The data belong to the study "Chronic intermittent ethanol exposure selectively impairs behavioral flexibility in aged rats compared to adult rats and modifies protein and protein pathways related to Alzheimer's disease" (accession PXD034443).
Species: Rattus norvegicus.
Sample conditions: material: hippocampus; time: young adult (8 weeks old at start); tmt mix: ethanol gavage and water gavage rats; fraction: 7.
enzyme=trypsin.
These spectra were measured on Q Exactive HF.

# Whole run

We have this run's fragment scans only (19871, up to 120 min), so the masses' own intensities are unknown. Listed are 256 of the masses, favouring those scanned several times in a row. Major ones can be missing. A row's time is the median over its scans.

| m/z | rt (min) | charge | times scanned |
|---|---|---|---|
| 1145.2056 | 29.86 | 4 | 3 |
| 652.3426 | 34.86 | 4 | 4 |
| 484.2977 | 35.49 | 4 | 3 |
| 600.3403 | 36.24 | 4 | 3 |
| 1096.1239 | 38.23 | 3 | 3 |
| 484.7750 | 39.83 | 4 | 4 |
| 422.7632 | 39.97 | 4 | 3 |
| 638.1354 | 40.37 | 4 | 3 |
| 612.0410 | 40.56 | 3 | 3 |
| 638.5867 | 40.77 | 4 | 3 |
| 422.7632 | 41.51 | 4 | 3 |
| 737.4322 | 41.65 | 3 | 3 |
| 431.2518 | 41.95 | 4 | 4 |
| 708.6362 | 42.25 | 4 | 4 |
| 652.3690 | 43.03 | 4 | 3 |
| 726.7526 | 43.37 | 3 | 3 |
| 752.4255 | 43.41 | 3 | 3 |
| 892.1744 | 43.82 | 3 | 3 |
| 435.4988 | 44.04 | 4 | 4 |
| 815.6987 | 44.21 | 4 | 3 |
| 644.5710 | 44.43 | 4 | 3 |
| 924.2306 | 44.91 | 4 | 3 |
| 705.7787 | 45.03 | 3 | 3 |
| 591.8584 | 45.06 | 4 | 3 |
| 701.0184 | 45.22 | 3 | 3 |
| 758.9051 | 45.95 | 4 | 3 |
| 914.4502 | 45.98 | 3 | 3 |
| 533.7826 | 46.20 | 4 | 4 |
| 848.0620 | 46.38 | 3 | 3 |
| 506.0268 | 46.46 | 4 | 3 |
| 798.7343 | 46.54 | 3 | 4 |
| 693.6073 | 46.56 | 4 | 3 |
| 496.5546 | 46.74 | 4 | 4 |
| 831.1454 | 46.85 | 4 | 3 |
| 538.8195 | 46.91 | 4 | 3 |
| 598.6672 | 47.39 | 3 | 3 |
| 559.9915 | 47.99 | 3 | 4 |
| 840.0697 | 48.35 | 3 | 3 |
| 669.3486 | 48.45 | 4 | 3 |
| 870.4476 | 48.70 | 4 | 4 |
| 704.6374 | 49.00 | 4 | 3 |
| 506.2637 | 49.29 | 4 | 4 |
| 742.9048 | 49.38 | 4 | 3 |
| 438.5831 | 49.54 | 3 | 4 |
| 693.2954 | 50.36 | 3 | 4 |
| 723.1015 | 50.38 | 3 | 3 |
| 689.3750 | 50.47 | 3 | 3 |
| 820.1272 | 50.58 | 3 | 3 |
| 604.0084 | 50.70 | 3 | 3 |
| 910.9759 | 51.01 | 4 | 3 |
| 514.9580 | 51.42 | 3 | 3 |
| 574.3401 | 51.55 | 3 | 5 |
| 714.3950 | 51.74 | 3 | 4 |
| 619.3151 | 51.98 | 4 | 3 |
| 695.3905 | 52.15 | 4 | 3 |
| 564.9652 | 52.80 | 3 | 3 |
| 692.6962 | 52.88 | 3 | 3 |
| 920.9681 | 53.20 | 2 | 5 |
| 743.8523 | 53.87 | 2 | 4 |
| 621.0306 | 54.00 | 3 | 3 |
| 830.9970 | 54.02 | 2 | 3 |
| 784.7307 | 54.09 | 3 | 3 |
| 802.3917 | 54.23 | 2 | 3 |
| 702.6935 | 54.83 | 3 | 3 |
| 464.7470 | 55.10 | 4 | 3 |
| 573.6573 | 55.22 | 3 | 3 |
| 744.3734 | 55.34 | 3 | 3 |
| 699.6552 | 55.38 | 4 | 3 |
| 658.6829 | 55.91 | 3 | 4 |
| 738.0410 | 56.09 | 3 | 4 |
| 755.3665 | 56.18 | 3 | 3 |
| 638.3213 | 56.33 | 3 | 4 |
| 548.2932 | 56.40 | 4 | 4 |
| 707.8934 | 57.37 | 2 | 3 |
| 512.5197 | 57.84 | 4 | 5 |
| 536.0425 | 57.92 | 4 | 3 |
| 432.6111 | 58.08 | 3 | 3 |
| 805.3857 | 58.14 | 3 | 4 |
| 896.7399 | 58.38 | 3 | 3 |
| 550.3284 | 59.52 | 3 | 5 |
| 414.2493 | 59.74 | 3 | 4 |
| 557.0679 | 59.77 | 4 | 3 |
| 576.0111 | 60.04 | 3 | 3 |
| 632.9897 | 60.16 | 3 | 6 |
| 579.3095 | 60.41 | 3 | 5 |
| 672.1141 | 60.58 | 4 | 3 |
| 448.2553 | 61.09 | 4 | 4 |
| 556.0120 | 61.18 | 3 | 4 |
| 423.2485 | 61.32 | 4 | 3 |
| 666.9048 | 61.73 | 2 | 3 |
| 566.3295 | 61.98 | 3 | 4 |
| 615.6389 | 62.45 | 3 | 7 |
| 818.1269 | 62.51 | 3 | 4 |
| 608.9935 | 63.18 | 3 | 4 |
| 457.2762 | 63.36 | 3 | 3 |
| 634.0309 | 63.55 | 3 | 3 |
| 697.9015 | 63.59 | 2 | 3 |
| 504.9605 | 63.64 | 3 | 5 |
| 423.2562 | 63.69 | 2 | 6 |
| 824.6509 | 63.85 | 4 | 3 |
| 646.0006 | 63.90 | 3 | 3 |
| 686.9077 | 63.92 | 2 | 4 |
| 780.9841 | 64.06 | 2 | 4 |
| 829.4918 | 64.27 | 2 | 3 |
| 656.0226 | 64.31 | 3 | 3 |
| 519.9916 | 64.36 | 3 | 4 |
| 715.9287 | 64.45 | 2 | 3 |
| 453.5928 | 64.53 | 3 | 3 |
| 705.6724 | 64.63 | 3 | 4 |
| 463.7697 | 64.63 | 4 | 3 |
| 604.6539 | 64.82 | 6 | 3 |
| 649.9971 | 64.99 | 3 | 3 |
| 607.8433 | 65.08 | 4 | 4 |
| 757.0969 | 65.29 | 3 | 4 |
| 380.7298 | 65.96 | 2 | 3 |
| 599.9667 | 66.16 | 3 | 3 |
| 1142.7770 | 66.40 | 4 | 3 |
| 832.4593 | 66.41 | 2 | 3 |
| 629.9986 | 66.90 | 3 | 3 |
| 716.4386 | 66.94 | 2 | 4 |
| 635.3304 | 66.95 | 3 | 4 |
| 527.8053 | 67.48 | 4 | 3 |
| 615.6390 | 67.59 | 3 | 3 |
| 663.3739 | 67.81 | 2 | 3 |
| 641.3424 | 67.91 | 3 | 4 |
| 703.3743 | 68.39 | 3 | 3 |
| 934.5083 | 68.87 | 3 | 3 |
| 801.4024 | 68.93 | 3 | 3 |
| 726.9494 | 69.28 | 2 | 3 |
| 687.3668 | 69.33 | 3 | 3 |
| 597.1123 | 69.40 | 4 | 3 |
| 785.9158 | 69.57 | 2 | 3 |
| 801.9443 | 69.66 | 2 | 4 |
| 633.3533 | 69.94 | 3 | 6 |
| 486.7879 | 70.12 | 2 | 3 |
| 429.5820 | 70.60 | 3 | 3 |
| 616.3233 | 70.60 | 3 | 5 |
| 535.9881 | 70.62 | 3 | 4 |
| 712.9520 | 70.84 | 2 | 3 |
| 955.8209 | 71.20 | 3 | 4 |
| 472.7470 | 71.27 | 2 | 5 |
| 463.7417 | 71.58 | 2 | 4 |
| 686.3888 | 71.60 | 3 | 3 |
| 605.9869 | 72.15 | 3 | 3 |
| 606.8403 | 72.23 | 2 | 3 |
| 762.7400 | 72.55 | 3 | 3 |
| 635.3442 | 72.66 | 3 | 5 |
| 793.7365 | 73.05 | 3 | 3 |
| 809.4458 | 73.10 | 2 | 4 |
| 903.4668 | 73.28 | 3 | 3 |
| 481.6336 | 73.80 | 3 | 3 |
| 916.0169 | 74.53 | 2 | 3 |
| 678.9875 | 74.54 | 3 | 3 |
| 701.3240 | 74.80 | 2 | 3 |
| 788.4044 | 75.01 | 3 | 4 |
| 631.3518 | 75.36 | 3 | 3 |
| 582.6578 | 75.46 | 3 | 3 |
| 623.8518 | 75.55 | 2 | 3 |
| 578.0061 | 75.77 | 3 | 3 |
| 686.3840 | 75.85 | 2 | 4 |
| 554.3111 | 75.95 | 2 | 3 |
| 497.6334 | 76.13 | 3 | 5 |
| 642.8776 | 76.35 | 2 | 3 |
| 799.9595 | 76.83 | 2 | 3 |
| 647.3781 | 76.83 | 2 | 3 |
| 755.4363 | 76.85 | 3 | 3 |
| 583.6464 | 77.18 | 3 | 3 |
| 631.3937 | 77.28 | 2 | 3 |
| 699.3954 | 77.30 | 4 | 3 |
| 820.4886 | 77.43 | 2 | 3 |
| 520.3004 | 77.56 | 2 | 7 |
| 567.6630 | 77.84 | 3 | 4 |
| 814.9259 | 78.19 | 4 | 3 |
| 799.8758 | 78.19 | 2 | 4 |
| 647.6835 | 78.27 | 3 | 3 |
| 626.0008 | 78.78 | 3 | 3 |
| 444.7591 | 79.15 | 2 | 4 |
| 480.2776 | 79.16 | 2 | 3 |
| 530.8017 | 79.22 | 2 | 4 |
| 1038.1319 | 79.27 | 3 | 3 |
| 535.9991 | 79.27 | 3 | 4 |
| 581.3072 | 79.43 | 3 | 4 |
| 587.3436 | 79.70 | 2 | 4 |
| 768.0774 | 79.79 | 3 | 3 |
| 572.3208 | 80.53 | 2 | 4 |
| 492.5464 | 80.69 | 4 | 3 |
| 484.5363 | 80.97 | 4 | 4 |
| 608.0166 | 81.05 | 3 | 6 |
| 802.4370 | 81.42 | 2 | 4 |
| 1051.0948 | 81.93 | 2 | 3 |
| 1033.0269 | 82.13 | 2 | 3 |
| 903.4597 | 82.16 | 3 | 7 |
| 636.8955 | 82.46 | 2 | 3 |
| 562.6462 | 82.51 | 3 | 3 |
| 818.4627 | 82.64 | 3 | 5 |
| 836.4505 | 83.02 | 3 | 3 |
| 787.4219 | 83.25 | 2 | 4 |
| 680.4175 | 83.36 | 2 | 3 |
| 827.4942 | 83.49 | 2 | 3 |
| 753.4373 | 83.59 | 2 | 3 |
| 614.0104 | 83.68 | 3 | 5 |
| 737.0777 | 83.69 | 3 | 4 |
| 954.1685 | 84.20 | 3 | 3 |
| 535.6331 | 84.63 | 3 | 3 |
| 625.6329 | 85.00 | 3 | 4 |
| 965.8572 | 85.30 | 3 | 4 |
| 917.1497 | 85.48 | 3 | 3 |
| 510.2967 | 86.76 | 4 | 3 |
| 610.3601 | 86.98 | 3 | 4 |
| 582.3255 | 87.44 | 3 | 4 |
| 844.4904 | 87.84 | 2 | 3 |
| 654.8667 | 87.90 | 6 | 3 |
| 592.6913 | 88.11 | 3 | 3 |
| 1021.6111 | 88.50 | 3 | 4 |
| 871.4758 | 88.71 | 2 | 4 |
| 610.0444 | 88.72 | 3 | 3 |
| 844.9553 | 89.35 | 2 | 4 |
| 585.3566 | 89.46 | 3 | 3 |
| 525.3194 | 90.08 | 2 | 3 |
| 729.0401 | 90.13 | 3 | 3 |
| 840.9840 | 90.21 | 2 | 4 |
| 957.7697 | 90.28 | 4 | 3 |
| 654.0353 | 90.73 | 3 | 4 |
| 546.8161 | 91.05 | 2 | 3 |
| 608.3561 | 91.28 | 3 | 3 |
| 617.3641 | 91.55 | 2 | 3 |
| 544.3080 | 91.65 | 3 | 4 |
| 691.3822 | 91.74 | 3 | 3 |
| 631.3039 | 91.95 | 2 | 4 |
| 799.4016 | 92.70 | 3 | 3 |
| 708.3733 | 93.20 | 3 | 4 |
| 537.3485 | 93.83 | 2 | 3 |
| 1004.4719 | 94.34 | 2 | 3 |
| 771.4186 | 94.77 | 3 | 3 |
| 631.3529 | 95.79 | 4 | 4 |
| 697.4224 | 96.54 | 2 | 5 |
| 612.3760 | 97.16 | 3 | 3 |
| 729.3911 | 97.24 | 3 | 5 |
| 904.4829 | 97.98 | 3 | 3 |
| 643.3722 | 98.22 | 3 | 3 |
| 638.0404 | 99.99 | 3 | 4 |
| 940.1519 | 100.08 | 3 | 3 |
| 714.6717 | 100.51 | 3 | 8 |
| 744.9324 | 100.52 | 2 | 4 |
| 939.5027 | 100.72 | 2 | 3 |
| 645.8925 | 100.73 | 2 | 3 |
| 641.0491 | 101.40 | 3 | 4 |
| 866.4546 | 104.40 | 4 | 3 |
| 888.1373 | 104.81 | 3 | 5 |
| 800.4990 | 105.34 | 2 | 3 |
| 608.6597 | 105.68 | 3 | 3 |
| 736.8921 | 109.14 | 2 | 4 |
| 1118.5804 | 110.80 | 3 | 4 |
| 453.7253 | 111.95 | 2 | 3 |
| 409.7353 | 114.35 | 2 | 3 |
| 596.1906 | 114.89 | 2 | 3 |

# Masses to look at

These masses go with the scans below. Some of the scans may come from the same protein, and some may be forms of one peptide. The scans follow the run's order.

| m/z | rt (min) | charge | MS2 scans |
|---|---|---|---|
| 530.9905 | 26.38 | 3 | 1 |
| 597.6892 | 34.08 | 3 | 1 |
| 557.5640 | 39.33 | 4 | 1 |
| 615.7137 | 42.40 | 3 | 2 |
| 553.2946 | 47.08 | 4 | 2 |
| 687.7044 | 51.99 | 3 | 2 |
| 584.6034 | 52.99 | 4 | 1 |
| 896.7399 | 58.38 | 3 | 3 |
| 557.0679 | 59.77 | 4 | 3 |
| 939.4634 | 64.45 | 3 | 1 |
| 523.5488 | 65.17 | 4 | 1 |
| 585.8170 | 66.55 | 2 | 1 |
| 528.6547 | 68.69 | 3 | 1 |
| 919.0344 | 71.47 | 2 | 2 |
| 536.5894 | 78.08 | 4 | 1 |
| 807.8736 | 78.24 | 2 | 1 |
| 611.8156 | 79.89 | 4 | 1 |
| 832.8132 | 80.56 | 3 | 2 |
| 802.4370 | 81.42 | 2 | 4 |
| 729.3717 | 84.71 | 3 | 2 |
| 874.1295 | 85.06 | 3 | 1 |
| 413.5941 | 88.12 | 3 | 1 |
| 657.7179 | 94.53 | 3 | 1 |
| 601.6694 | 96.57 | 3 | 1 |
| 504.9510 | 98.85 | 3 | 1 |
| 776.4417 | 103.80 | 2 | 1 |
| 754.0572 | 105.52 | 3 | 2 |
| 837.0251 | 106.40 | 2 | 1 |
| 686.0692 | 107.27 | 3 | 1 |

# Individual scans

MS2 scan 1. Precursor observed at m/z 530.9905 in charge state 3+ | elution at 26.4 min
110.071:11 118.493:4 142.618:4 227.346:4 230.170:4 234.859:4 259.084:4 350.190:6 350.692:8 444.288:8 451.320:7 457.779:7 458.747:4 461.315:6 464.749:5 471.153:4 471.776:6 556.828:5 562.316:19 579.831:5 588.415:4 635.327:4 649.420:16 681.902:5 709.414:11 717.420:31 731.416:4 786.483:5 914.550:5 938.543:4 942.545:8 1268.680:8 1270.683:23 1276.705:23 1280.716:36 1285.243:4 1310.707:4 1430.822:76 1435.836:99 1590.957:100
Peak labels: {"451.320": "y1", "649.420": "y3", "461.315": "b1", "942.545": "b5", "471.776": "b5^2", "556.828": "y7-H2O^2", "562.316": "b7-NH3^2", "914.550": "a5", "1590.957": "p"}
Match: [+304.2071]-RPQQQPTK[+304.2071]
Assignment confidence: 85%
Competing matches: something unlisted (prob. 15%)

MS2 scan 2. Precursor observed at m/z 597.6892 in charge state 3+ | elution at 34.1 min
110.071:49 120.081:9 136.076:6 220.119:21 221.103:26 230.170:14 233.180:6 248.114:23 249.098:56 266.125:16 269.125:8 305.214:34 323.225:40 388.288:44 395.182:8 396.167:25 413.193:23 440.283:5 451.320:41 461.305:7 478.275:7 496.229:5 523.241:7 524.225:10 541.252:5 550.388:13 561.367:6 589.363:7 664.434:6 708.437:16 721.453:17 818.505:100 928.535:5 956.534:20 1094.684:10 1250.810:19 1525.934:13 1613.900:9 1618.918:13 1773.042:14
Peak labels: {"451.320": "y1", "550.388": "y2", "664.434": "y3", "721.453": "y4", "818.505": "y5", "1250.810": "y6", "1525.934": "y8", "266.125": "b2", "413.193": "b3", "541.252": "b4", "248.114": "b2-H2O", "249.098": "b2-NH3", "395.182": "b3-H2O", "396.167": "b3-NH3", "523.241": "b4-H2O", "524.225": "b4-NH3", "956.534": "b5-NH3", "478.275": "b5-H2O^2", "269.125": "int. PGN", "561.367": "int. QK[+304.2071]", "708.437": "int. FQK[+304.2071]", "110.071": "immonium H", "120.081": "immonium F", "305.214": "cleaved tag"}
Match: QHFQK[+304.2071]PGNVK[+304.2071]
Assignment confidence: 99%
Competing matches: none

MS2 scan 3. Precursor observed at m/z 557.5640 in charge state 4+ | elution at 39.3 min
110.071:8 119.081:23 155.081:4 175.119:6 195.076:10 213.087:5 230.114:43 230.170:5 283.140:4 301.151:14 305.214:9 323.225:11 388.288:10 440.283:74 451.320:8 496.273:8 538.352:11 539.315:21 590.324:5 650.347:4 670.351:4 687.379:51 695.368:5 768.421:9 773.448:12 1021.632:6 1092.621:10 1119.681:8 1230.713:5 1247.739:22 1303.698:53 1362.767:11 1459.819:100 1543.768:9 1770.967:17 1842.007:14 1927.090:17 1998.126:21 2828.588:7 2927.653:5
Peak labels: {"175.119": "y1", "590.324": "y6", "687.379": "y7", "1119.681": "y8", "1247.739": "y9", "1362.767": "y10", "1459.819": "y11", "768.421": "b4", "670.351": "y7-NH3", "1230.713": "y9-NH3", "773.448": "int. PDQK[+304.2071]", "305.214": "cleaved tag"}
Match: [+304.2071]-TQAYPDQK[+304.2071]PGTSGLR
Assignment confidence: 99%
Competing matches: none

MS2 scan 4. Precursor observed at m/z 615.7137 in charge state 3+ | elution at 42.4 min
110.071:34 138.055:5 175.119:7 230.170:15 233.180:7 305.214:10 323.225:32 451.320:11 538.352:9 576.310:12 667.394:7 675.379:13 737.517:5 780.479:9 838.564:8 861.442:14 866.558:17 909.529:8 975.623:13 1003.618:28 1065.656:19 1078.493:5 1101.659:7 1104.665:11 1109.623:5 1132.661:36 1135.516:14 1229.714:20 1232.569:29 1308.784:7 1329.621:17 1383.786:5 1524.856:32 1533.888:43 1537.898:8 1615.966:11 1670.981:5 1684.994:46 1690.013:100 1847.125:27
Peak labels: {"451.320": "y1", "538.352": "y2", "667.394": "y3", "780.479": "y4", "909.529": "y5", "737.517": "b1", "1065.656": "b4", "305.214": "cleaved tag"}
Match: [+304.2071]-K[+304.2071]QAEIESK[+304.2071]
Assignment confidence: 90%
Competing matches: none

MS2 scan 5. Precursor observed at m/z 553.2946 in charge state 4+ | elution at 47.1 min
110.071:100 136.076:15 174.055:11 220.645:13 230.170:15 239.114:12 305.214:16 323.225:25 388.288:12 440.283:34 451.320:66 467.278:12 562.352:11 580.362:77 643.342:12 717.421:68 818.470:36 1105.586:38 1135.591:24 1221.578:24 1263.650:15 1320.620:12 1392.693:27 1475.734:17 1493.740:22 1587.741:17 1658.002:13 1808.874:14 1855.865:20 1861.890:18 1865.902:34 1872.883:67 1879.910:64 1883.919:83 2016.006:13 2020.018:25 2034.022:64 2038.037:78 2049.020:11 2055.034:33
Peak labels: none
Match: unidentified

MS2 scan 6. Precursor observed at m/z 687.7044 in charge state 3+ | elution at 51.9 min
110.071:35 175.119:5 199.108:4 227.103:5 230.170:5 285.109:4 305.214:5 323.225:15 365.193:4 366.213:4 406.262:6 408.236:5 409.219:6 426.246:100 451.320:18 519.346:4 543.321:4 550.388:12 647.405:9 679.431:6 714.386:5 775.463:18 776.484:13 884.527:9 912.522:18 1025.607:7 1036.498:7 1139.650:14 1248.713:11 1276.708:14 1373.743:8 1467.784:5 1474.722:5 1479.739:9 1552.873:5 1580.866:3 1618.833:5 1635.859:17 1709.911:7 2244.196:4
Peak labels: {"175.119": "y1", "426.246": "y4", "1036.498": "y9", "406.262": "b1", "519.346": "b2", "647.405": "b3", "775.463": "b4", "912.522": "b5", "1025.607": "b6", "1139.650": "b7", "1276.708": "b8", "1635.859": "b11", "408.236": "y4-H2O", "409.219": "y4-NH3", "1618.833": "b11-NH3", "884.527": "a5", "1248.713": "a8", "365.193": "int. HIN", "110.071": "immonium H", "305.214": "cleaved tag"}
Match: [+304.2071]-TLQQHINHIMDPPGR
Assignment confidence: 99%
Competing matches: none

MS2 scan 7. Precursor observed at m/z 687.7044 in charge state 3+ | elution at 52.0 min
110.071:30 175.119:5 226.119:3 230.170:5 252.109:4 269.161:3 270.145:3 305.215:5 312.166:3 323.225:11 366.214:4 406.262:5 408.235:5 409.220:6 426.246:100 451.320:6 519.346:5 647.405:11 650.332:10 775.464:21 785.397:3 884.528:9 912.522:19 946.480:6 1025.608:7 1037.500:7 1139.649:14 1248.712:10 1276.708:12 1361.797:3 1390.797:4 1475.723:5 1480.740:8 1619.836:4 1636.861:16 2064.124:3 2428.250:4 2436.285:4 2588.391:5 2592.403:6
Same precursor as scan 6 and at about the same time. Recurring here: that scan's b3, b4, b5, b6, b7, b8, y1 and y4.
Peak labels: {"175.119": "y1", "426.246": "y4", "785.397": "y7", "406.262": "b1", "519.346": "b2", "647.405": "b3", "775.464": "b4", "912.522": "b5", "1025.608": "b6", "1139.649": "b7", "1276.708": "b8", "312.166": "y3-NH3", "408.235": "y4-H2O", "409.220": "y4-NH3", "884.528": "a5", "1248.712": "a8", "252.109": "int. NH", "110.071": "immonium H", "305.215": "cleaved tag"}
Match: [+304.2071]-TLQQHINHIMDPPGR
Assignment confidence: 99%
Competing matches: none

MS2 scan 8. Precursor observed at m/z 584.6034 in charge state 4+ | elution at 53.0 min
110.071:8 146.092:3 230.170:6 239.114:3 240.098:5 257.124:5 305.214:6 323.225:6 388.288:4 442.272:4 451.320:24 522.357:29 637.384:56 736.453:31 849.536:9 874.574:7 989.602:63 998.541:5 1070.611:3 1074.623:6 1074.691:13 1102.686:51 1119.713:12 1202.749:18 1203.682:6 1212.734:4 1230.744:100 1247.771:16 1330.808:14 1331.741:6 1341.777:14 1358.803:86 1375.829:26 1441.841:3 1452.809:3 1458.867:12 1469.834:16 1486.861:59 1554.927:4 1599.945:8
Peak labels: {"451.320": "y1", "522.357": "y2", "637.384": "y3", "736.453": "y4", "849.536": "y5", "442.272": "b1", "874.574": "b2", "989.602": "b3", "1102.686": "b4", "1230.744": "b5", "1358.803": "b6", "1486.861": "b7", "1599.945": "b8", "1212.734": "b5-H2O", "1341.777": "b6-NH3", "1469.834": "b7-NH3", "1074.691": "a4", "1202.749": "a5", "1330.808": "a6", "1458.867": "a7", "257.124": "int. QQ", "110.071": "immonium H", "305.214": "cleaved tag"}
Match: [+304.2071]-HK[+304.2071]DLQQQLVDAK[+304.2071]
Assignment confidence: 99%
Competing matches: none

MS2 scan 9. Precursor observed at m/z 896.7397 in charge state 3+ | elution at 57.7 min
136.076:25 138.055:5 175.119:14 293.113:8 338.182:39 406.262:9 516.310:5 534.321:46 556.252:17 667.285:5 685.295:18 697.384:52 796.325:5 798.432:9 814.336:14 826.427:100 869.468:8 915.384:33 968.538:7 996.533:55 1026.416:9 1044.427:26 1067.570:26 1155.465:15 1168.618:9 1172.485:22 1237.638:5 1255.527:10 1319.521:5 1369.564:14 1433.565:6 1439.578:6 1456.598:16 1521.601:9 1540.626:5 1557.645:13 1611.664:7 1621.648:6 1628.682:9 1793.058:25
Peak labels: {"175.119": "y1", "338.182": "y2", "556.252": "y3", "685.295": "y4", "814.336": "y5", "915.384": "y6", "1044.427": "y7", "1172.485": "y8", "1319.521": "y9", "1433.565": "y10", "1621.648": "y12", "406.262": "b1", "534.321": "b2", "697.384": "b3", "826.427": "b4", "996.533": "b6", "1067.570": "b7", "1168.618": "b8", "667.285": "y4-H2O", "796.325": "y5-H2O", "1026.416": "y7-H2O", "1155.465": "y8-NH3", "1255.527": "y9-CH4SO", "1369.564": "y10-CH4SO", "1456.598": "y11-CH4SO", "1557.645": "y12-CH4SO", "1628.682": "y13-CH4SO", "516.310": "b2-H2O", "1237.638": "b9-H2O", "798.432": "a4", "968.538": "a6", "293.113": "int. YE", "136.076": "immonium Y"}
Match: [+304.2071]-TQYEAVATSNM[+15.9949]QETEEW[+31.9898]YR
Assignment confidence: 90%
Competing matches: none

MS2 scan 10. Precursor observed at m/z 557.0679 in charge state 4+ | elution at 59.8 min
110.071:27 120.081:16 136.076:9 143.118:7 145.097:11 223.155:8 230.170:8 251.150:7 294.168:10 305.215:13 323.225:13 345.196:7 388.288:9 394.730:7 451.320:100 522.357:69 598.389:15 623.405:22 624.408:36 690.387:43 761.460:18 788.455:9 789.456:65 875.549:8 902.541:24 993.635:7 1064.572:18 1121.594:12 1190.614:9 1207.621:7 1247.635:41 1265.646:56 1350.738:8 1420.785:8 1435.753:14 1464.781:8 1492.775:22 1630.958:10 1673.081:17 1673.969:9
Peak labels: {"451.320": "y1", "522.357": "y2", "623.405": "y3", "294.168": "b2", "345.196": "b6^2", "788.455": "b7", "394.730": "b7^2", "1420.785": "y12-NH3", "110.071": "immonium H", "305.215": "cleaved tag"}
Match: HRPQVAVIC[+57.0215]GSGLGGLTAK[+304.2071]
Assignment confidence: 90%
Competing matches: none

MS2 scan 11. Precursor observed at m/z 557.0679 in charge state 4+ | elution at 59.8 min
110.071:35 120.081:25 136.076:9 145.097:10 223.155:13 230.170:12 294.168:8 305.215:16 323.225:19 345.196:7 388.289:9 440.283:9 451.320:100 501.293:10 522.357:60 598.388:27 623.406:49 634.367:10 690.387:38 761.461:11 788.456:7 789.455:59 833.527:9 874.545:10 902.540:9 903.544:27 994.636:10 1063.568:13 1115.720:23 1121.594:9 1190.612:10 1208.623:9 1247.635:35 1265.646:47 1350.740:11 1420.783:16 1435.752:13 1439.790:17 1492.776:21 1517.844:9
The same precursor as scan 10 and at about the same time. Shared peaks include that scan's b2, b6^2, b7, y1, y2 and y3.
Peak labels: {"451.320": "y1", "522.357": "y2", "623.406": "y3", "294.168": "b2", "345.196": "b6^2", "788.456": "b7", "1420.783": "y12-NH3", "110.071": "immonium H", "305.215": "cleaved tag"}
Match: HRPQVAVIC[+57.0215]GSGLGGLTAK[+304.2071]
Assignment confidence: 90%
Competing matches: none

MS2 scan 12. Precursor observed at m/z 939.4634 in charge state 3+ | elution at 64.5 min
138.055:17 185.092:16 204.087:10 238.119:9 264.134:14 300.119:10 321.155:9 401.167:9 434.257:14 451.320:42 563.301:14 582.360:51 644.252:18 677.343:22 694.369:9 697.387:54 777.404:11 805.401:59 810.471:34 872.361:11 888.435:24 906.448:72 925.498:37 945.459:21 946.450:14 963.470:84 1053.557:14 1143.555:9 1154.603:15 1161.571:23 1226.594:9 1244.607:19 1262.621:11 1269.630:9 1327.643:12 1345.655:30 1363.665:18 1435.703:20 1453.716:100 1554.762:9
Peak labels: {"451.320": "y1", "582.360": "y2", "697.387": "y3", "810.471": "y4", "925.498": "y5", "1053.557": "y6", "1154.603": "y7", "1269.630": "y8", "1453.716": "y10", "1554.762": "y11", "434.257": "b1", "563.301": "b2", "677.343": "b3", "805.401": "b4", "906.448": "b5", "963.470": "b6", "1161.571": "b8", "1262.621": "b9", "1363.665": "b10", "1435.703": "y10-H2O", "888.435": "b5-H2O", "945.459": "b6-H2O", "946.450": "b6-NH3", "1143.555": "b8-H2O", "1244.607": "b9-H2O", "1345.655": "b10-H2O", "777.404": "a4", "185.092": "int. PS", "300.119": "int. PSD", "401.167": "int. TPSD", "644.252": "int. PSDTQD"}
Match: [+304.2071]-EENQTGPTTTPSDTQDLDMK[+304.2071]
Assignment confidence: 99%
Competing matches: none

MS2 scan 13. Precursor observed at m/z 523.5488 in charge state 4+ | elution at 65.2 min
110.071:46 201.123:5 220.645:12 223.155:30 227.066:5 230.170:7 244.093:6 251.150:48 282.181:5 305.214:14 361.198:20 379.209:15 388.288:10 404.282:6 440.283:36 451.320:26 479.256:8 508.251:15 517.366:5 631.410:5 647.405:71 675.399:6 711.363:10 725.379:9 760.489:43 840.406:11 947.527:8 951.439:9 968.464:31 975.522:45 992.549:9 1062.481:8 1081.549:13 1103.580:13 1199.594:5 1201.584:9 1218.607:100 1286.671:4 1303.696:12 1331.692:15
Peak labels: {"451.320": "y1", "647.405": "y3", "760.489": "y4", "975.522": "b5", "1103.580": "b6", "1218.607": "b7", "1331.692": "b8", "479.256": "b5-H2O^2", "1201.584": "b7-NH3", "947.527": "a5", "1303.696": "a8", "244.093": "int. QD", "110.071": "immonium H", "305.214": "cleaved tag"}
Match: [+304.2071]-HLQEYQDLLN[-17.0265]VK[+304.2071]
Assignment confidence: 75%
Competing matches: something unlisted (prob. 25%)

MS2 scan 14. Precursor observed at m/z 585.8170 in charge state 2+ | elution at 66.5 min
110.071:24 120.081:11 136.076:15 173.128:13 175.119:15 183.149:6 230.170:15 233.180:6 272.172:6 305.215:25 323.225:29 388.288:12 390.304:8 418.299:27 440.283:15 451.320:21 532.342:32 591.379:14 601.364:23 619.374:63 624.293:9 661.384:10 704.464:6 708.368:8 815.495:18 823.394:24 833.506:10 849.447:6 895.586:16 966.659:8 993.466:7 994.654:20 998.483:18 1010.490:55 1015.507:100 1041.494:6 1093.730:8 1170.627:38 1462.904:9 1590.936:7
Peak labels: {"175.119": "y1", "624.293": "y5", "418.299": "b1", "661.384": "b3", "849.447": "b5", "390.304": "a1", "1170.627": "p", "120.081": "immonium F", "305.215": "cleaved tag"}
Match: [+304.2071]-LENMGFR
Assignment confidence: 90%
Competing matches: none

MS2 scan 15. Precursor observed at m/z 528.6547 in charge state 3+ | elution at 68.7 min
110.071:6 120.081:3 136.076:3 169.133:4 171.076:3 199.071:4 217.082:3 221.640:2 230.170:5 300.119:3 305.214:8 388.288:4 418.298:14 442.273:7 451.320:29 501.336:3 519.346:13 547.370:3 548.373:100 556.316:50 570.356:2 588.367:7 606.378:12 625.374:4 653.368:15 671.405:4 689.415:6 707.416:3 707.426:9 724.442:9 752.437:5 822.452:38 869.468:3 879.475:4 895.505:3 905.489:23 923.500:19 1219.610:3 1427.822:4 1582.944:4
Peak labels: {"451.320": "y1", "548.373": "y2", "418.298": "b1", "519.346": "b2", "606.378": "b3", "707.426": "b4", "822.452": "b5", "923.500": "b6", "501.336": "b2-H2O", "588.367": "b3-H2O", "689.415": "b4-H2O", "905.489": "b6-H2O", "895.505": "a6", "199.071": "int. TD-H2O", "217.082": "int. TD", "305.214": "cleaved tag"}
Match: [+304.2071]-LTSTDTLPK[+304.2071]
Assignment confidence: 99%
Competing matches: none

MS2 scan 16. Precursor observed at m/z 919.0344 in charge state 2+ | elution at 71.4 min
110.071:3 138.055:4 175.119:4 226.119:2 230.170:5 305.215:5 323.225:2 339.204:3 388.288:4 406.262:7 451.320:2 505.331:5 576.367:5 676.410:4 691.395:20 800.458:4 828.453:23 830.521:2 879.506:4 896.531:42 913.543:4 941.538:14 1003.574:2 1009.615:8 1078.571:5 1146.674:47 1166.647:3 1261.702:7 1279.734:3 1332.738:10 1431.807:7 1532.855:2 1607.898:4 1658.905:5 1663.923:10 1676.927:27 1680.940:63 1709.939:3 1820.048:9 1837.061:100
Peak labels: {"175.119": "y1", "896.531": "y8", "1009.615": "y9", "1146.674": "y10", "1261.702": "y11", "1332.738": "y12", "1431.807": "y13", "406.262": "b1", "505.331": "b2", "576.367": "b3", "691.395": "b4", "828.453": "b5", "941.538": "b6", "1166.647": "b8", "1279.734": "b9", "879.506": "y8-NH3", "800.458": "a5", "913.543": "a6", "1837.061": "p", "226.119": "int. PQ", "339.204": "int. IPQ", "110.071": "immonium H", "305.215": "cleaved tag"}
Match: [+304.2071]-TVADHIPQLVQGVR
Assignment confidence: 99%
Competing matches: none

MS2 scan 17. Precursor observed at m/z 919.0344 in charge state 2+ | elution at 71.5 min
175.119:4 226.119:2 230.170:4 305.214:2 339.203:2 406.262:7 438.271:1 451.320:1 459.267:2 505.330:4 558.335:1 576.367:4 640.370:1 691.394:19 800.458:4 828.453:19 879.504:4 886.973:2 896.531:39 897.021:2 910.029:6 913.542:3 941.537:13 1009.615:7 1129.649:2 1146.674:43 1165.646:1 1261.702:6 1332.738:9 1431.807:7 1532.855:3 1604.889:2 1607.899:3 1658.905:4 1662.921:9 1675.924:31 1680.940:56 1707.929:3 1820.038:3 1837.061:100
The same precursor as scan 16 and at about the same time. Recurring here: that scan's b6, y1, y8, y9, y10, y11, y12 and y13.
Peak labels: {"175.119": "y1", "459.267": "y4", "558.335": "y5", "896.531": "y8", "1009.615": "y9", "1146.674": "y10", "1261.702": "y11", "1332.738": "y12", "1431.807": "y13", "406.262": "b1", "505.330": "b2", "576.367": "b3", "691.394": "b4", "828.453": "b5", "941.537": "b6", "640.370": "b9^2", "879.504": "y8-NH3", "1129.649": "y10-NH3", "800.458": "a5", "913.542": "a6", "910.029": "p-H2O^2", "1837.061": "p", "226.119": "int. PQ", "339.203": "int. IPQ", "438.271": "int. PQLV", "305.214": "cleaved tag"}
Match: [+304.2071]-TVADHIPQLVQGVR
Assignment confidence: 99%
Competing matches: none

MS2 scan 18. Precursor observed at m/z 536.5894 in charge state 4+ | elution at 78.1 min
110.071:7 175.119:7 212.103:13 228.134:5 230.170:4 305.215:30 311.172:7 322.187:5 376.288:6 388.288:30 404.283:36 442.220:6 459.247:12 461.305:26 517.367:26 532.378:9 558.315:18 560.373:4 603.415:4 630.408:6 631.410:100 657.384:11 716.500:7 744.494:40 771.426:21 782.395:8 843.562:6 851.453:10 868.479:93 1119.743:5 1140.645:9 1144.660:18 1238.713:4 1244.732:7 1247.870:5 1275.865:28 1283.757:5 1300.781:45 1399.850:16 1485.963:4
Peak labels: {"175.119": "y1", "322.187": "y2", "459.247": "y3", "558.315": "y4", "657.384": "y5", "771.426": "y6", "868.479": "y7", "1300.781": "y8", "1399.850": "y9", "404.283": "b1", "517.367": "b2", "631.410": "b3", "744.494": "b4", "843.562": "b5", "1275.865": "b6", "442.220": "y3-NH3", "851.453": "y7-NH3", "1283.757": "y8-NH3", "376.288": "a1", "603.415": "a3", "716.500": "a4", "1247.870": "a6", "212.103": "int. PN", "228.134": "int. LN", "311.172": "int. PNV", "532.378": "int. VK[+304.2071]", "110.071": "immonium H", "305.215": "cleaved tag"}
Match: [+304.2071]-VLNIVK[+304.2071]PNVVHFR
Assignment confidence: 99%
Competing matches: none

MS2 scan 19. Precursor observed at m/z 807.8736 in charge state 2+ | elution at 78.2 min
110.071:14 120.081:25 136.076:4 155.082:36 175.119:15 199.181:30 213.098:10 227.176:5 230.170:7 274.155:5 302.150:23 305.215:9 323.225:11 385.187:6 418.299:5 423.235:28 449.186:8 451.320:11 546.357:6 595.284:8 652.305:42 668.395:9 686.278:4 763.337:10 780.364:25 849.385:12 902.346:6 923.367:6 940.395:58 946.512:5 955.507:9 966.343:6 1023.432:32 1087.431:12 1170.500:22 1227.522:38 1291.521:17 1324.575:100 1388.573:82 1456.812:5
Peak labels: none
Match: unknown

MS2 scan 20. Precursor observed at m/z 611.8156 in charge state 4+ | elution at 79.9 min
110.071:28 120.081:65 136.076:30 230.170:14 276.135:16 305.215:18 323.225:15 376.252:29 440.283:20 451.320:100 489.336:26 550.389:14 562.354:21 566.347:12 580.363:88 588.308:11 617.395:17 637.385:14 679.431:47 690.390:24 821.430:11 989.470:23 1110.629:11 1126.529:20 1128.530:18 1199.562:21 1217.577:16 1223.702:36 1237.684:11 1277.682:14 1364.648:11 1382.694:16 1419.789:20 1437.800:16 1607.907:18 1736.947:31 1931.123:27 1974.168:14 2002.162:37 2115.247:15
Peak labels: {"451.320": "y1", "580.363": "y2", "679.431": "y3", "1217.577": "b9", "1364.648": "b10", "562.354": "y2-H2O", "1128.530": "b8-H2O", "1199.562": "b9-H2O", "276.135": "int. FQ", "120.081": "immonium F", "136.076": "immonium Y", "305.215": "cleaved tag"}
Match: [+304.2071]-EGYNGYTGAFQC[+57.0215]LVEK[+304.2071]
Assignment confidence: 90%
Competing matches: none

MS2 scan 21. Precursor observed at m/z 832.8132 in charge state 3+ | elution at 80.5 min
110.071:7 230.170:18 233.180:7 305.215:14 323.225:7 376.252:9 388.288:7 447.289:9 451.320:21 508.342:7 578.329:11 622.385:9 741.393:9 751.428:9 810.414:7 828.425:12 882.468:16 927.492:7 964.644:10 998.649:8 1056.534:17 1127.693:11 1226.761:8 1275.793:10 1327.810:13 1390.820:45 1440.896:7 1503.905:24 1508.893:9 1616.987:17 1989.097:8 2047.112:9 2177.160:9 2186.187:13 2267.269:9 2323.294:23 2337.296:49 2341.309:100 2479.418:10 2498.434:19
Peak labels: {"451.320": "y1", "998.649": "y3", "1127.693": "y4", "1226.761": "y5", "1327.810": "y6", "1440.896": "y7", "376.252": "b1", "447.289": "b2", "578.329": "b3", "741.393": "b4", "828.425": "b5", "927.492": "b6", "1056.534": "b7", "810.414": "b5-H2O", "305.215": "cleaved tag"}
Match: [+304.2071]-AAMYSVEITVEK[+304.2071]DK[+304.2071]
Assignment confidence: 99%
Competing matches: none

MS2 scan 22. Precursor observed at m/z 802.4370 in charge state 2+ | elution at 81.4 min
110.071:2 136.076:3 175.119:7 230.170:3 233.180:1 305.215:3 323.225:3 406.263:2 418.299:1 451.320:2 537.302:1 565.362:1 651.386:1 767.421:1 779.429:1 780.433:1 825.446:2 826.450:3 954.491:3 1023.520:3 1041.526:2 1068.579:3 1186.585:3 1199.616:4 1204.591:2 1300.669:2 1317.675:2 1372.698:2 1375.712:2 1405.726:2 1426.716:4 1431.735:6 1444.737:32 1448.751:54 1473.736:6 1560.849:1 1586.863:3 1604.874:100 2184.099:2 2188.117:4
Peak labels: {"175.119": "y1", "651.386": "y5", "825.446": "y7", "954.491": "y8", "406.263": "b1", "537.302": "b2", "779.429": "b4", "136.076": "immonium Y", "305.215": "cleaved tag"}
Match: [+304.2071]-TMLESSSYLIR
Assignment confidence: 90%
Competing matches: none

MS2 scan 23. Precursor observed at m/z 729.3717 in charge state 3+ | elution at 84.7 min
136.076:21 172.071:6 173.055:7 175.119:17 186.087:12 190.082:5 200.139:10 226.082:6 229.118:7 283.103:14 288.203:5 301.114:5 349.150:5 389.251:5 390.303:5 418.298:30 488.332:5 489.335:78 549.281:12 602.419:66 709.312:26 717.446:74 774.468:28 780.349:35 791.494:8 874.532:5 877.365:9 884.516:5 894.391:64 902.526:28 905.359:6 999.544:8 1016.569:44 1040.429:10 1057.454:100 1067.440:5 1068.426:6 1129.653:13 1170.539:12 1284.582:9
Peak labels: {"175.119": "y1", "288.203": "y2", "389.251": "y3", "549.281": "y4", "709.312": "y5", "780.349": "y6", "894.391": "y7", "1057.454": "y8", "1170.539": "y9", "1284.582": "y10", "418.298": "b1", "489.335": "b2", "602.419": "b3", "717.446": "b4", "774.468": "b5", "902.526": "b6", "1016.569": "b7", "1129.653": "b8", "877.365": "y7-NH3", "1040.429": "y8-NH3", "884.516": "b6-H2O", "999.544": "b7-NH3", "390.303": "a1", "874.532": "a6", "173.055": "int. DG", "186.087": "int. GQ", "229.118": "int. LD", "301.114": "int. DGQ", "349.150": "int. YNA", "136.076": "immonium Y"}
Match: [+304.2071]-LALDGQNIYNAC[+57.0215]C[+57.0215]TLR
Assignment confidence: 99%
Competing matches: none

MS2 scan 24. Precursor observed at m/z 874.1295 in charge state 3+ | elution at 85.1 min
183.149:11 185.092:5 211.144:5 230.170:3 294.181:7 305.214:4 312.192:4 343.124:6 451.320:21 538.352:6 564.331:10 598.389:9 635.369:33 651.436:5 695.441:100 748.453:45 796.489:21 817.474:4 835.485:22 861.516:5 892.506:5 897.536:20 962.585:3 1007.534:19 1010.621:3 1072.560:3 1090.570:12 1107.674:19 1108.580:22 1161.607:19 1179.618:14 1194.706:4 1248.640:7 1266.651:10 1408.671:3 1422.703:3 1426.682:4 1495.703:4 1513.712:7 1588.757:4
Peak labels: {"451.320": "y1", "598.389": "y2", "695.441": "y3", "796.489": "y4", "897.536": "y5", "1010.621": "y6", "1107.674": "y7", "1194.706": "y8", "564.331": "b3", "635.369": "b4", "748.453": "b5", "835.485": "b6", "892.506": "b7", "1007.534": "b8", "1108.580": "b9", "1179.618": "b10", "1266.651": "b11", "1426.682": "b12", "1513.712": "b13", "817.474": "b6-H2O", "1090.570": "b9-H2O", "1161.607": "b10-H2O", "1248.640": "b11-H2O", "1408.671": "b12-H2O", "1495.703": "b13-H2O", "183.149": "int. PI-CO", "185.092": "int. SP", "211.144": "int. PI", "294.181": "int. PIT-H2O", "312.192": "int. PIT", "305.214": "cleaved tag"}
Match: [+304.2071]-STAALSGDTASC[+57.0215]SPITTPFK[+304.2071]
Assignment confidence: 99%
Competing matches: none

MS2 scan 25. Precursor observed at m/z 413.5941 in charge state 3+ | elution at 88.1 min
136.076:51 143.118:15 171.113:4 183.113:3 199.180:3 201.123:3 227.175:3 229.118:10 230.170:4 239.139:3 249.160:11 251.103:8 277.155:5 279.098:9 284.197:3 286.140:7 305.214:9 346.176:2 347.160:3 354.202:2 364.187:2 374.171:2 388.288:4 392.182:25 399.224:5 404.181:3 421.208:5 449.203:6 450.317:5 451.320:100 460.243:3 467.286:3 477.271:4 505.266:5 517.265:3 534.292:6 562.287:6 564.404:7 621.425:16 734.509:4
Peak labels: {"451.320": "y1", "564.404": "y2", "621.425": "y3", "734.509": "y4", "229.118": "b2", "392.182": "b3", "505.266": "b4", "374.171": "b3-H2O", "201.123": "a2", "364.187": "a3", "477.271": "a4", "143.118": "int. LG-CO", "171.113": "int. LG", "199.180": "int. IL-CO", "227.175": "int. IL", "249.160": "int. YI-CO", "251.103": "int. DY-CO", "277.155": "int. YI", "279.098": "int. DY", "284.197": "int. ILG", "136.076": "immonium Y", "305.214": "cleaved tag"}
Match: LDYILGLK[+304.2071]
Assignment confidence: 99%
Competing matches: none

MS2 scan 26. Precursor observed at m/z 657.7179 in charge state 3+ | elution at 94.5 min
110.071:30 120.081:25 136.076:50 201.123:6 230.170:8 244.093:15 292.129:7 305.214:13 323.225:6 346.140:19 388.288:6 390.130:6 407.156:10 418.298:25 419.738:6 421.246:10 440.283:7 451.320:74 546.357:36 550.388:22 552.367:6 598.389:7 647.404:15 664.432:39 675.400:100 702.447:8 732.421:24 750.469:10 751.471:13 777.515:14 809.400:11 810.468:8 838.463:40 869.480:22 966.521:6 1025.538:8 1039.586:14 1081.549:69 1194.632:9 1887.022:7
Peak labels: {"451.320": "y1", "550.388": "y2", "664.432": "y3", "777.515": "y4", "418.298": "b1", "546.357": "b2", "675.400": "b3", "838.463": "b4", "966.521": "b5", "1081.549": "b6", "1194.632": "b7", "647.404": "a3", "810.468": "a4", "244.093": "int. QD", "292.129": "int. YQ", "407.156": "int. YQD", "136.076": "immonium Y", "305.214": "cleaved tag"}
Match: [+304.2071]-LQEYQDLLNVK[+304.2071]
Assignment confidence: 99%
Competing matches: none

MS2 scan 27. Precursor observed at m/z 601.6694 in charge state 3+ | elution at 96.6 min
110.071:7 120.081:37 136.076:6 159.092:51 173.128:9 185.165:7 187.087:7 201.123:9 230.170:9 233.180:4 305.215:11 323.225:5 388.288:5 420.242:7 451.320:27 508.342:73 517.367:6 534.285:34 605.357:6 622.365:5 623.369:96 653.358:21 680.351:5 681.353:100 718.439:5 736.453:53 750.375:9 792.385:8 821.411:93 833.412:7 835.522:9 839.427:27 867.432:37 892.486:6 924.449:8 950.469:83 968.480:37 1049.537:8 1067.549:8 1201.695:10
Peak labels: {"451.320": "y1", "508.342": "y2", "623.369": "y3", "736.453": "y4", "835.522": "y5", "420.242": "b1", "534.285": "b3", "681.353": "b4", "867.432": "b5", "968.480": "b6", "1067.549": "b7", "605.357": "y3-H2O", "718.439": "y4-H2O", "950.469": "b6-H2O", "1049.537": "b7-H2O", "653.358": "a4", "173.128": "int. TV-CO", "201.123": "int. TV", "120.081": "immonium F", "159.092": "immonium W", "305.215": "cleaved tag"}
Match: [+304.2071]-DGGFWTVIDGK[+304.2071]
Assignment confidence: 99%
Competing matches: none

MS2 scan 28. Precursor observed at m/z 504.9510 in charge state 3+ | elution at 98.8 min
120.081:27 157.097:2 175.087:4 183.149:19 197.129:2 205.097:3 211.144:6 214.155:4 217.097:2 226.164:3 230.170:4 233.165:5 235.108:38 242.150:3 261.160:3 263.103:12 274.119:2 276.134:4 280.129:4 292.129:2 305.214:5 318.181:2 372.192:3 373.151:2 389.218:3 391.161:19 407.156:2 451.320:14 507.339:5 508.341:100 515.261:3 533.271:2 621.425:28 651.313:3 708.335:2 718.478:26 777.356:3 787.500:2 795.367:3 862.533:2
Peak labels: {"451.320": "y1", "226.164": "y1^2", "508.341": "y2", "621.425": "y3", "718.478": "y4", "862.533": "y6", "263.103": "b2", "391.161": "b3", "651.313": "b5", "708.335": "b6", "795.367": "b7", "787.500": "y5-H2O", "373.151": "b3-H2O", "777.356": "b7-H2O", "235.108": "a2", "183.149": "int. PL-CO", "205.097": "int. FG", "211.144": "int. PL", "214.155": "int. QL-CO", "233.165": "int. LF-CO", "242.150": "int. QL", "261.160": "int. LF", "274.119": "int. FGS-H2O", "276.134": "int. FQ", "292.129": "int. FGS", "318.181": "int. LFG", "389.218": "int. FQL", "120.081": "immonium F", "305.214": "cleaved tag"}
Match: DFQLFGSPLGK[+304.2071]
Assignment confidence: 99%
Competing matches: none

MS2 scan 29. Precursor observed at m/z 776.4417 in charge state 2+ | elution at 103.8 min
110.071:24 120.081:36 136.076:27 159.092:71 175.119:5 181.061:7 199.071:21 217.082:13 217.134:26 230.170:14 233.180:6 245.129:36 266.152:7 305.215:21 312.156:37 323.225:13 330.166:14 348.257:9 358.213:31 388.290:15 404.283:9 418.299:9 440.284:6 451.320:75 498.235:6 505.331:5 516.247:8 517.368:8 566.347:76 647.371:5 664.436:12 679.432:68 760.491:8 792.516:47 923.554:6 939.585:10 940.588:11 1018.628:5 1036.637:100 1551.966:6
Peak labels: {"451.320": "y1", "566.347": "y2", "679.432": "y3", "792.516": "y4", "939.585": "y5", "1036.637": "y6", "217.082": "b2", "330.166": "b3", "516.247": "b4", "1018.628": "y6-H2O", "199.071": "b2-H2O", "312.156": "b3-H2O", "498.235": "b4-H2O", "217.134": "int. PF-CO", "245.129": "int. PF", "358.213": "int. PFL", "120.081": "immonium F", "159.092": "immonium W", "305.215": "cleaved tag", "940.588": "y5 M+1"}
Match: ESLWPFLIDK[+304.2071]
Assignment confidence: 99%
Competing matches: none

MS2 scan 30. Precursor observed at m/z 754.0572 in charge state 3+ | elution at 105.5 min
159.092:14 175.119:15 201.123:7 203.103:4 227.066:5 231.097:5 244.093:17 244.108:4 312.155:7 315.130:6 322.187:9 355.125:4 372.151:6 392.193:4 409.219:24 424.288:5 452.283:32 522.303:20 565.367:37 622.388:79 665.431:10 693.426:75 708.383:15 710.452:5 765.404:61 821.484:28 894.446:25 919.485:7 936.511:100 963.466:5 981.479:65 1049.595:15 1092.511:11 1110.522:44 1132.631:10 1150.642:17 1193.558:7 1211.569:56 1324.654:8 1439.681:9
Peak labels: {"175.119": "y1", "322.187": "y2", "409.219": "y3", "522.303": "y4", "708.383": "y5", "765.404": "y6", "894.446": "y7", "981.479": "y8", "1110.522": "y9", "1211.569": "y10", "1324.654": "y11", "1439.681": "y12", "452.283": "b1", "565.367": "b2", "622.388": "b3", "693.426": "b4", "821.484": "b5", "936.511": "b6", "1049.595": "b7", "1150.642": "b8", "392.193": "y3-NH3", "963.466": "y8-H2O", "1092.511": "y9-H2O", "1193.558": "y10-H2O", "919.485": "b6-NH3", "1132.631": "b8-H2O", "424.288": "a1", "665.431": "a4", "201.123": "int. LS", "203.103": "int. TE-CO", "231.097": "int. TE", "244.093": "int. QD", "244.108": "int. GW", "315.130": "int. AQD", "372.151": "int. GAQD", "159.092": "immonium W"}
Match: [+304.2071]-FLGAQDLTESEGWLSFR
Assignment confidence: 99%
Competing matches: none

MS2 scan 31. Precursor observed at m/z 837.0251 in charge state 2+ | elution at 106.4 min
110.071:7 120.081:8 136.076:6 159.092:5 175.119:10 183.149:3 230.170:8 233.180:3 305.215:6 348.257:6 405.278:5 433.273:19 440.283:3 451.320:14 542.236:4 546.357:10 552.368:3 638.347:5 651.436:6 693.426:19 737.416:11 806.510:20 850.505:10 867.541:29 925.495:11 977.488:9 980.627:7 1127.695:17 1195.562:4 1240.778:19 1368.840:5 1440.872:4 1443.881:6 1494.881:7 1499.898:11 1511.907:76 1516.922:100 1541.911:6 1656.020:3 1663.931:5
Peak labels: {"175.119": "y1", "867.541": "y8", "980.627": "y9", "1127.695": "y10", "1240.778": "y11", "433.273": "b1", "546.357": "b2", "693.426": "b3", "806.510": "b4", "405.278": "a1", "120.081": "immonium F", "305.215": "cleaved tag"}
Match: [+304.2071]-QIFIPILQGLAR
Assignment confidence: 90%
Competing matches: none

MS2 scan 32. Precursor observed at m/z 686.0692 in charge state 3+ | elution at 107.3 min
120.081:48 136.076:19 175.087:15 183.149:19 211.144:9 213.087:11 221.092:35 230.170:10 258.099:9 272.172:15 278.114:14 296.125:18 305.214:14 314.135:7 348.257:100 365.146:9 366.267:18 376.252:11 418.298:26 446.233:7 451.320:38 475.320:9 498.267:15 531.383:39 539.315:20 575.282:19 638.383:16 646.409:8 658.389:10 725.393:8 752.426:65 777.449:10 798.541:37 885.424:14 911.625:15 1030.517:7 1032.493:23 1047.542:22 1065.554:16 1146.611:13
Peak labels: {"272.172": "y2", "498.267": "y4", "725.393": "y6", "885.424": "y7", "1032.493": "y8", "418.298": "b1", "531.383": "b2", "798.541": "b5", "911.625": "b6", "120.081": "immonium F", "305.214": "cleaved tag"}
Match: [+304.2071]-IIPIGLLFC[+57.0215]NLPEPR
Assignment confidence: 99%
Competing matches: none

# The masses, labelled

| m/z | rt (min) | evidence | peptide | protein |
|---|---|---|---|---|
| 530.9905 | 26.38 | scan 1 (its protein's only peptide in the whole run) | [+304.2071]-RPQQQPTK[+304.2071] | Tmx1 (rests on one peptide) |
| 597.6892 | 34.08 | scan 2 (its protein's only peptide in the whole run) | QHFQK[+304.2071]PGNVK[+304.2071] | Apoo (rests on one peptide) |
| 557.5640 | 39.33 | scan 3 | [+304.2071]-TQAYPDQK[+304.2071]PGTSGLR | Pgm1 |
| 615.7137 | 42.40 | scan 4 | [+304.2071]-K[+304.2071]QAEIESK[+304.2071] | Palm |
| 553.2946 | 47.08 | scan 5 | not assigned | - |
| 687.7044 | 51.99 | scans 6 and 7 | [+304.2071]-TLQQHINHIMDPPGR | Tamm41 |
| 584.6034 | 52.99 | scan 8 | [+304.2071]-HK[+304.2071]DLQQQLVDAK[+304.2071] | Txlna |
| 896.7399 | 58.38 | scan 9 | [+304.2071]-TQYEAVATSNM[+15.9949]QETEEW[+31.9898]YR | Gfap |
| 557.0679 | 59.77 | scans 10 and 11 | HRPQVAVIC[+57.0215]GSGLGGLTAK[+304.2071] | Pnp |
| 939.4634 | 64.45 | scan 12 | [+304.2071]-EENQTGPTTTPSDTQDLDMK[+304.2071] | Palm |
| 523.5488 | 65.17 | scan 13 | [+304.2071]-HLQEYQDLLN[-17.0265]VK[+304.2071] (uncertain) | Gfap, if the peptide is right |
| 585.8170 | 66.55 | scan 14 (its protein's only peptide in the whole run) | [+304.2071]-LENMGFR | Trappc6b (rests on one peptide) |
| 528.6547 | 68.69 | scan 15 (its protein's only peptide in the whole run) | [+304.2071]-LTSTDTLPK[+304.2071] | Epb41 (rests on one peptide) |
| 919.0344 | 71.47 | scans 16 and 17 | [+304.2071]-TVADHIPQLVQGVR | Tln2 |
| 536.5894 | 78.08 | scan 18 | [+304.2071]-VLNIVK[+304.2071]PNVVHFR | Tamm41 |
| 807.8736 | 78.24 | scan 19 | not assigned | - |
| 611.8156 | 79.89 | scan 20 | [+304.2071]-EGYNGYTGAFQC[+57.0215]LVEK[+304.2071] | Tf |
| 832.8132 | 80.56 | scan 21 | [+304.2071]-AAMYSVEITVEK[+304.2071]DK[+304.2071] | Palm |
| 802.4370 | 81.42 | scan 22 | [+304.2071]-TMLESSSYLIR | Tln2 |
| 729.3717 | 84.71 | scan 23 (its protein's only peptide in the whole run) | [+304.2071]-LALDGQNIYNAC[+57.0215]C[+57.0215]TLR | Ptbp2 (rests on one peptide) |
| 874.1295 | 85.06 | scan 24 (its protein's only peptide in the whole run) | [+304.2071]-STAALSGDTASC[+57.0215]SPITTPFK[+304.2071] | Map7 (rests on one peptide) |
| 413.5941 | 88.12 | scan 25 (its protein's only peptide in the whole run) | LDYILGLK[+304.2071] | Rps9 (rests on one peptide) |
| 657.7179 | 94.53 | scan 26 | [+304.2071]-LQEYQDLLNVK[+304.2071] | Gfap |
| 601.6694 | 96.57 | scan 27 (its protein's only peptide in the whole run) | [+304.2071]-DGGFWTVIDGK[+304.2071] | Herc2 (rests on one peptide) |
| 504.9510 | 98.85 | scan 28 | DFQLFGSPLGK[+304.2071] | Tf |
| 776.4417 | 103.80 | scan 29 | ESLWPFLIDK[+304.2071] | Mat2b |
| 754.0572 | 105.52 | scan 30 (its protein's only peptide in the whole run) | [+304.2071]-FLGAQDLTESEGWLSFR | Sat2 (rests on one peptide) |
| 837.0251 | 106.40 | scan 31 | [+304.2071]-QIFIPILQGLAR | Ube4b |
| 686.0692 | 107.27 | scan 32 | [+304.2071]-IIPIGLLFC[+57.0215]NLPEPR | Tf |

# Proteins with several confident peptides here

- Scans 4, 12 and 21: 3 peptides of Paralemmin-1 (Palm, Q920Q0). These scans cover residues 24-31, 166-179 and 354-373 of its 383 residues.
- Scans 6, 7 and 18: 2 peptides of Phosphatidate cytidylyltransferase, mitochondrial (Tamm41, D3ZKT0). These scans cover residues 201-213 and 254-268 of its 337 residues.
- Scans 9 and 26: 2 peptides of Glial fibrillary acidic protein (Gfap, P47819). These scans cover residues 238-256 and 344-354 of its 430 residues. Scan 13 may belong here too.
- Scans 16, 17 and 22: 2 peptides of Talin 2 (Tln2, D3ZA84). These scans cover residues 962-975 and 1609-1619 of its 2559 residues.
- Scans 20, 28 and 32: 3 peptides of Serotransferrin (Tf, P12346). These scans cover residues 148-162, 300-310 and 531-546 of its 698 residues.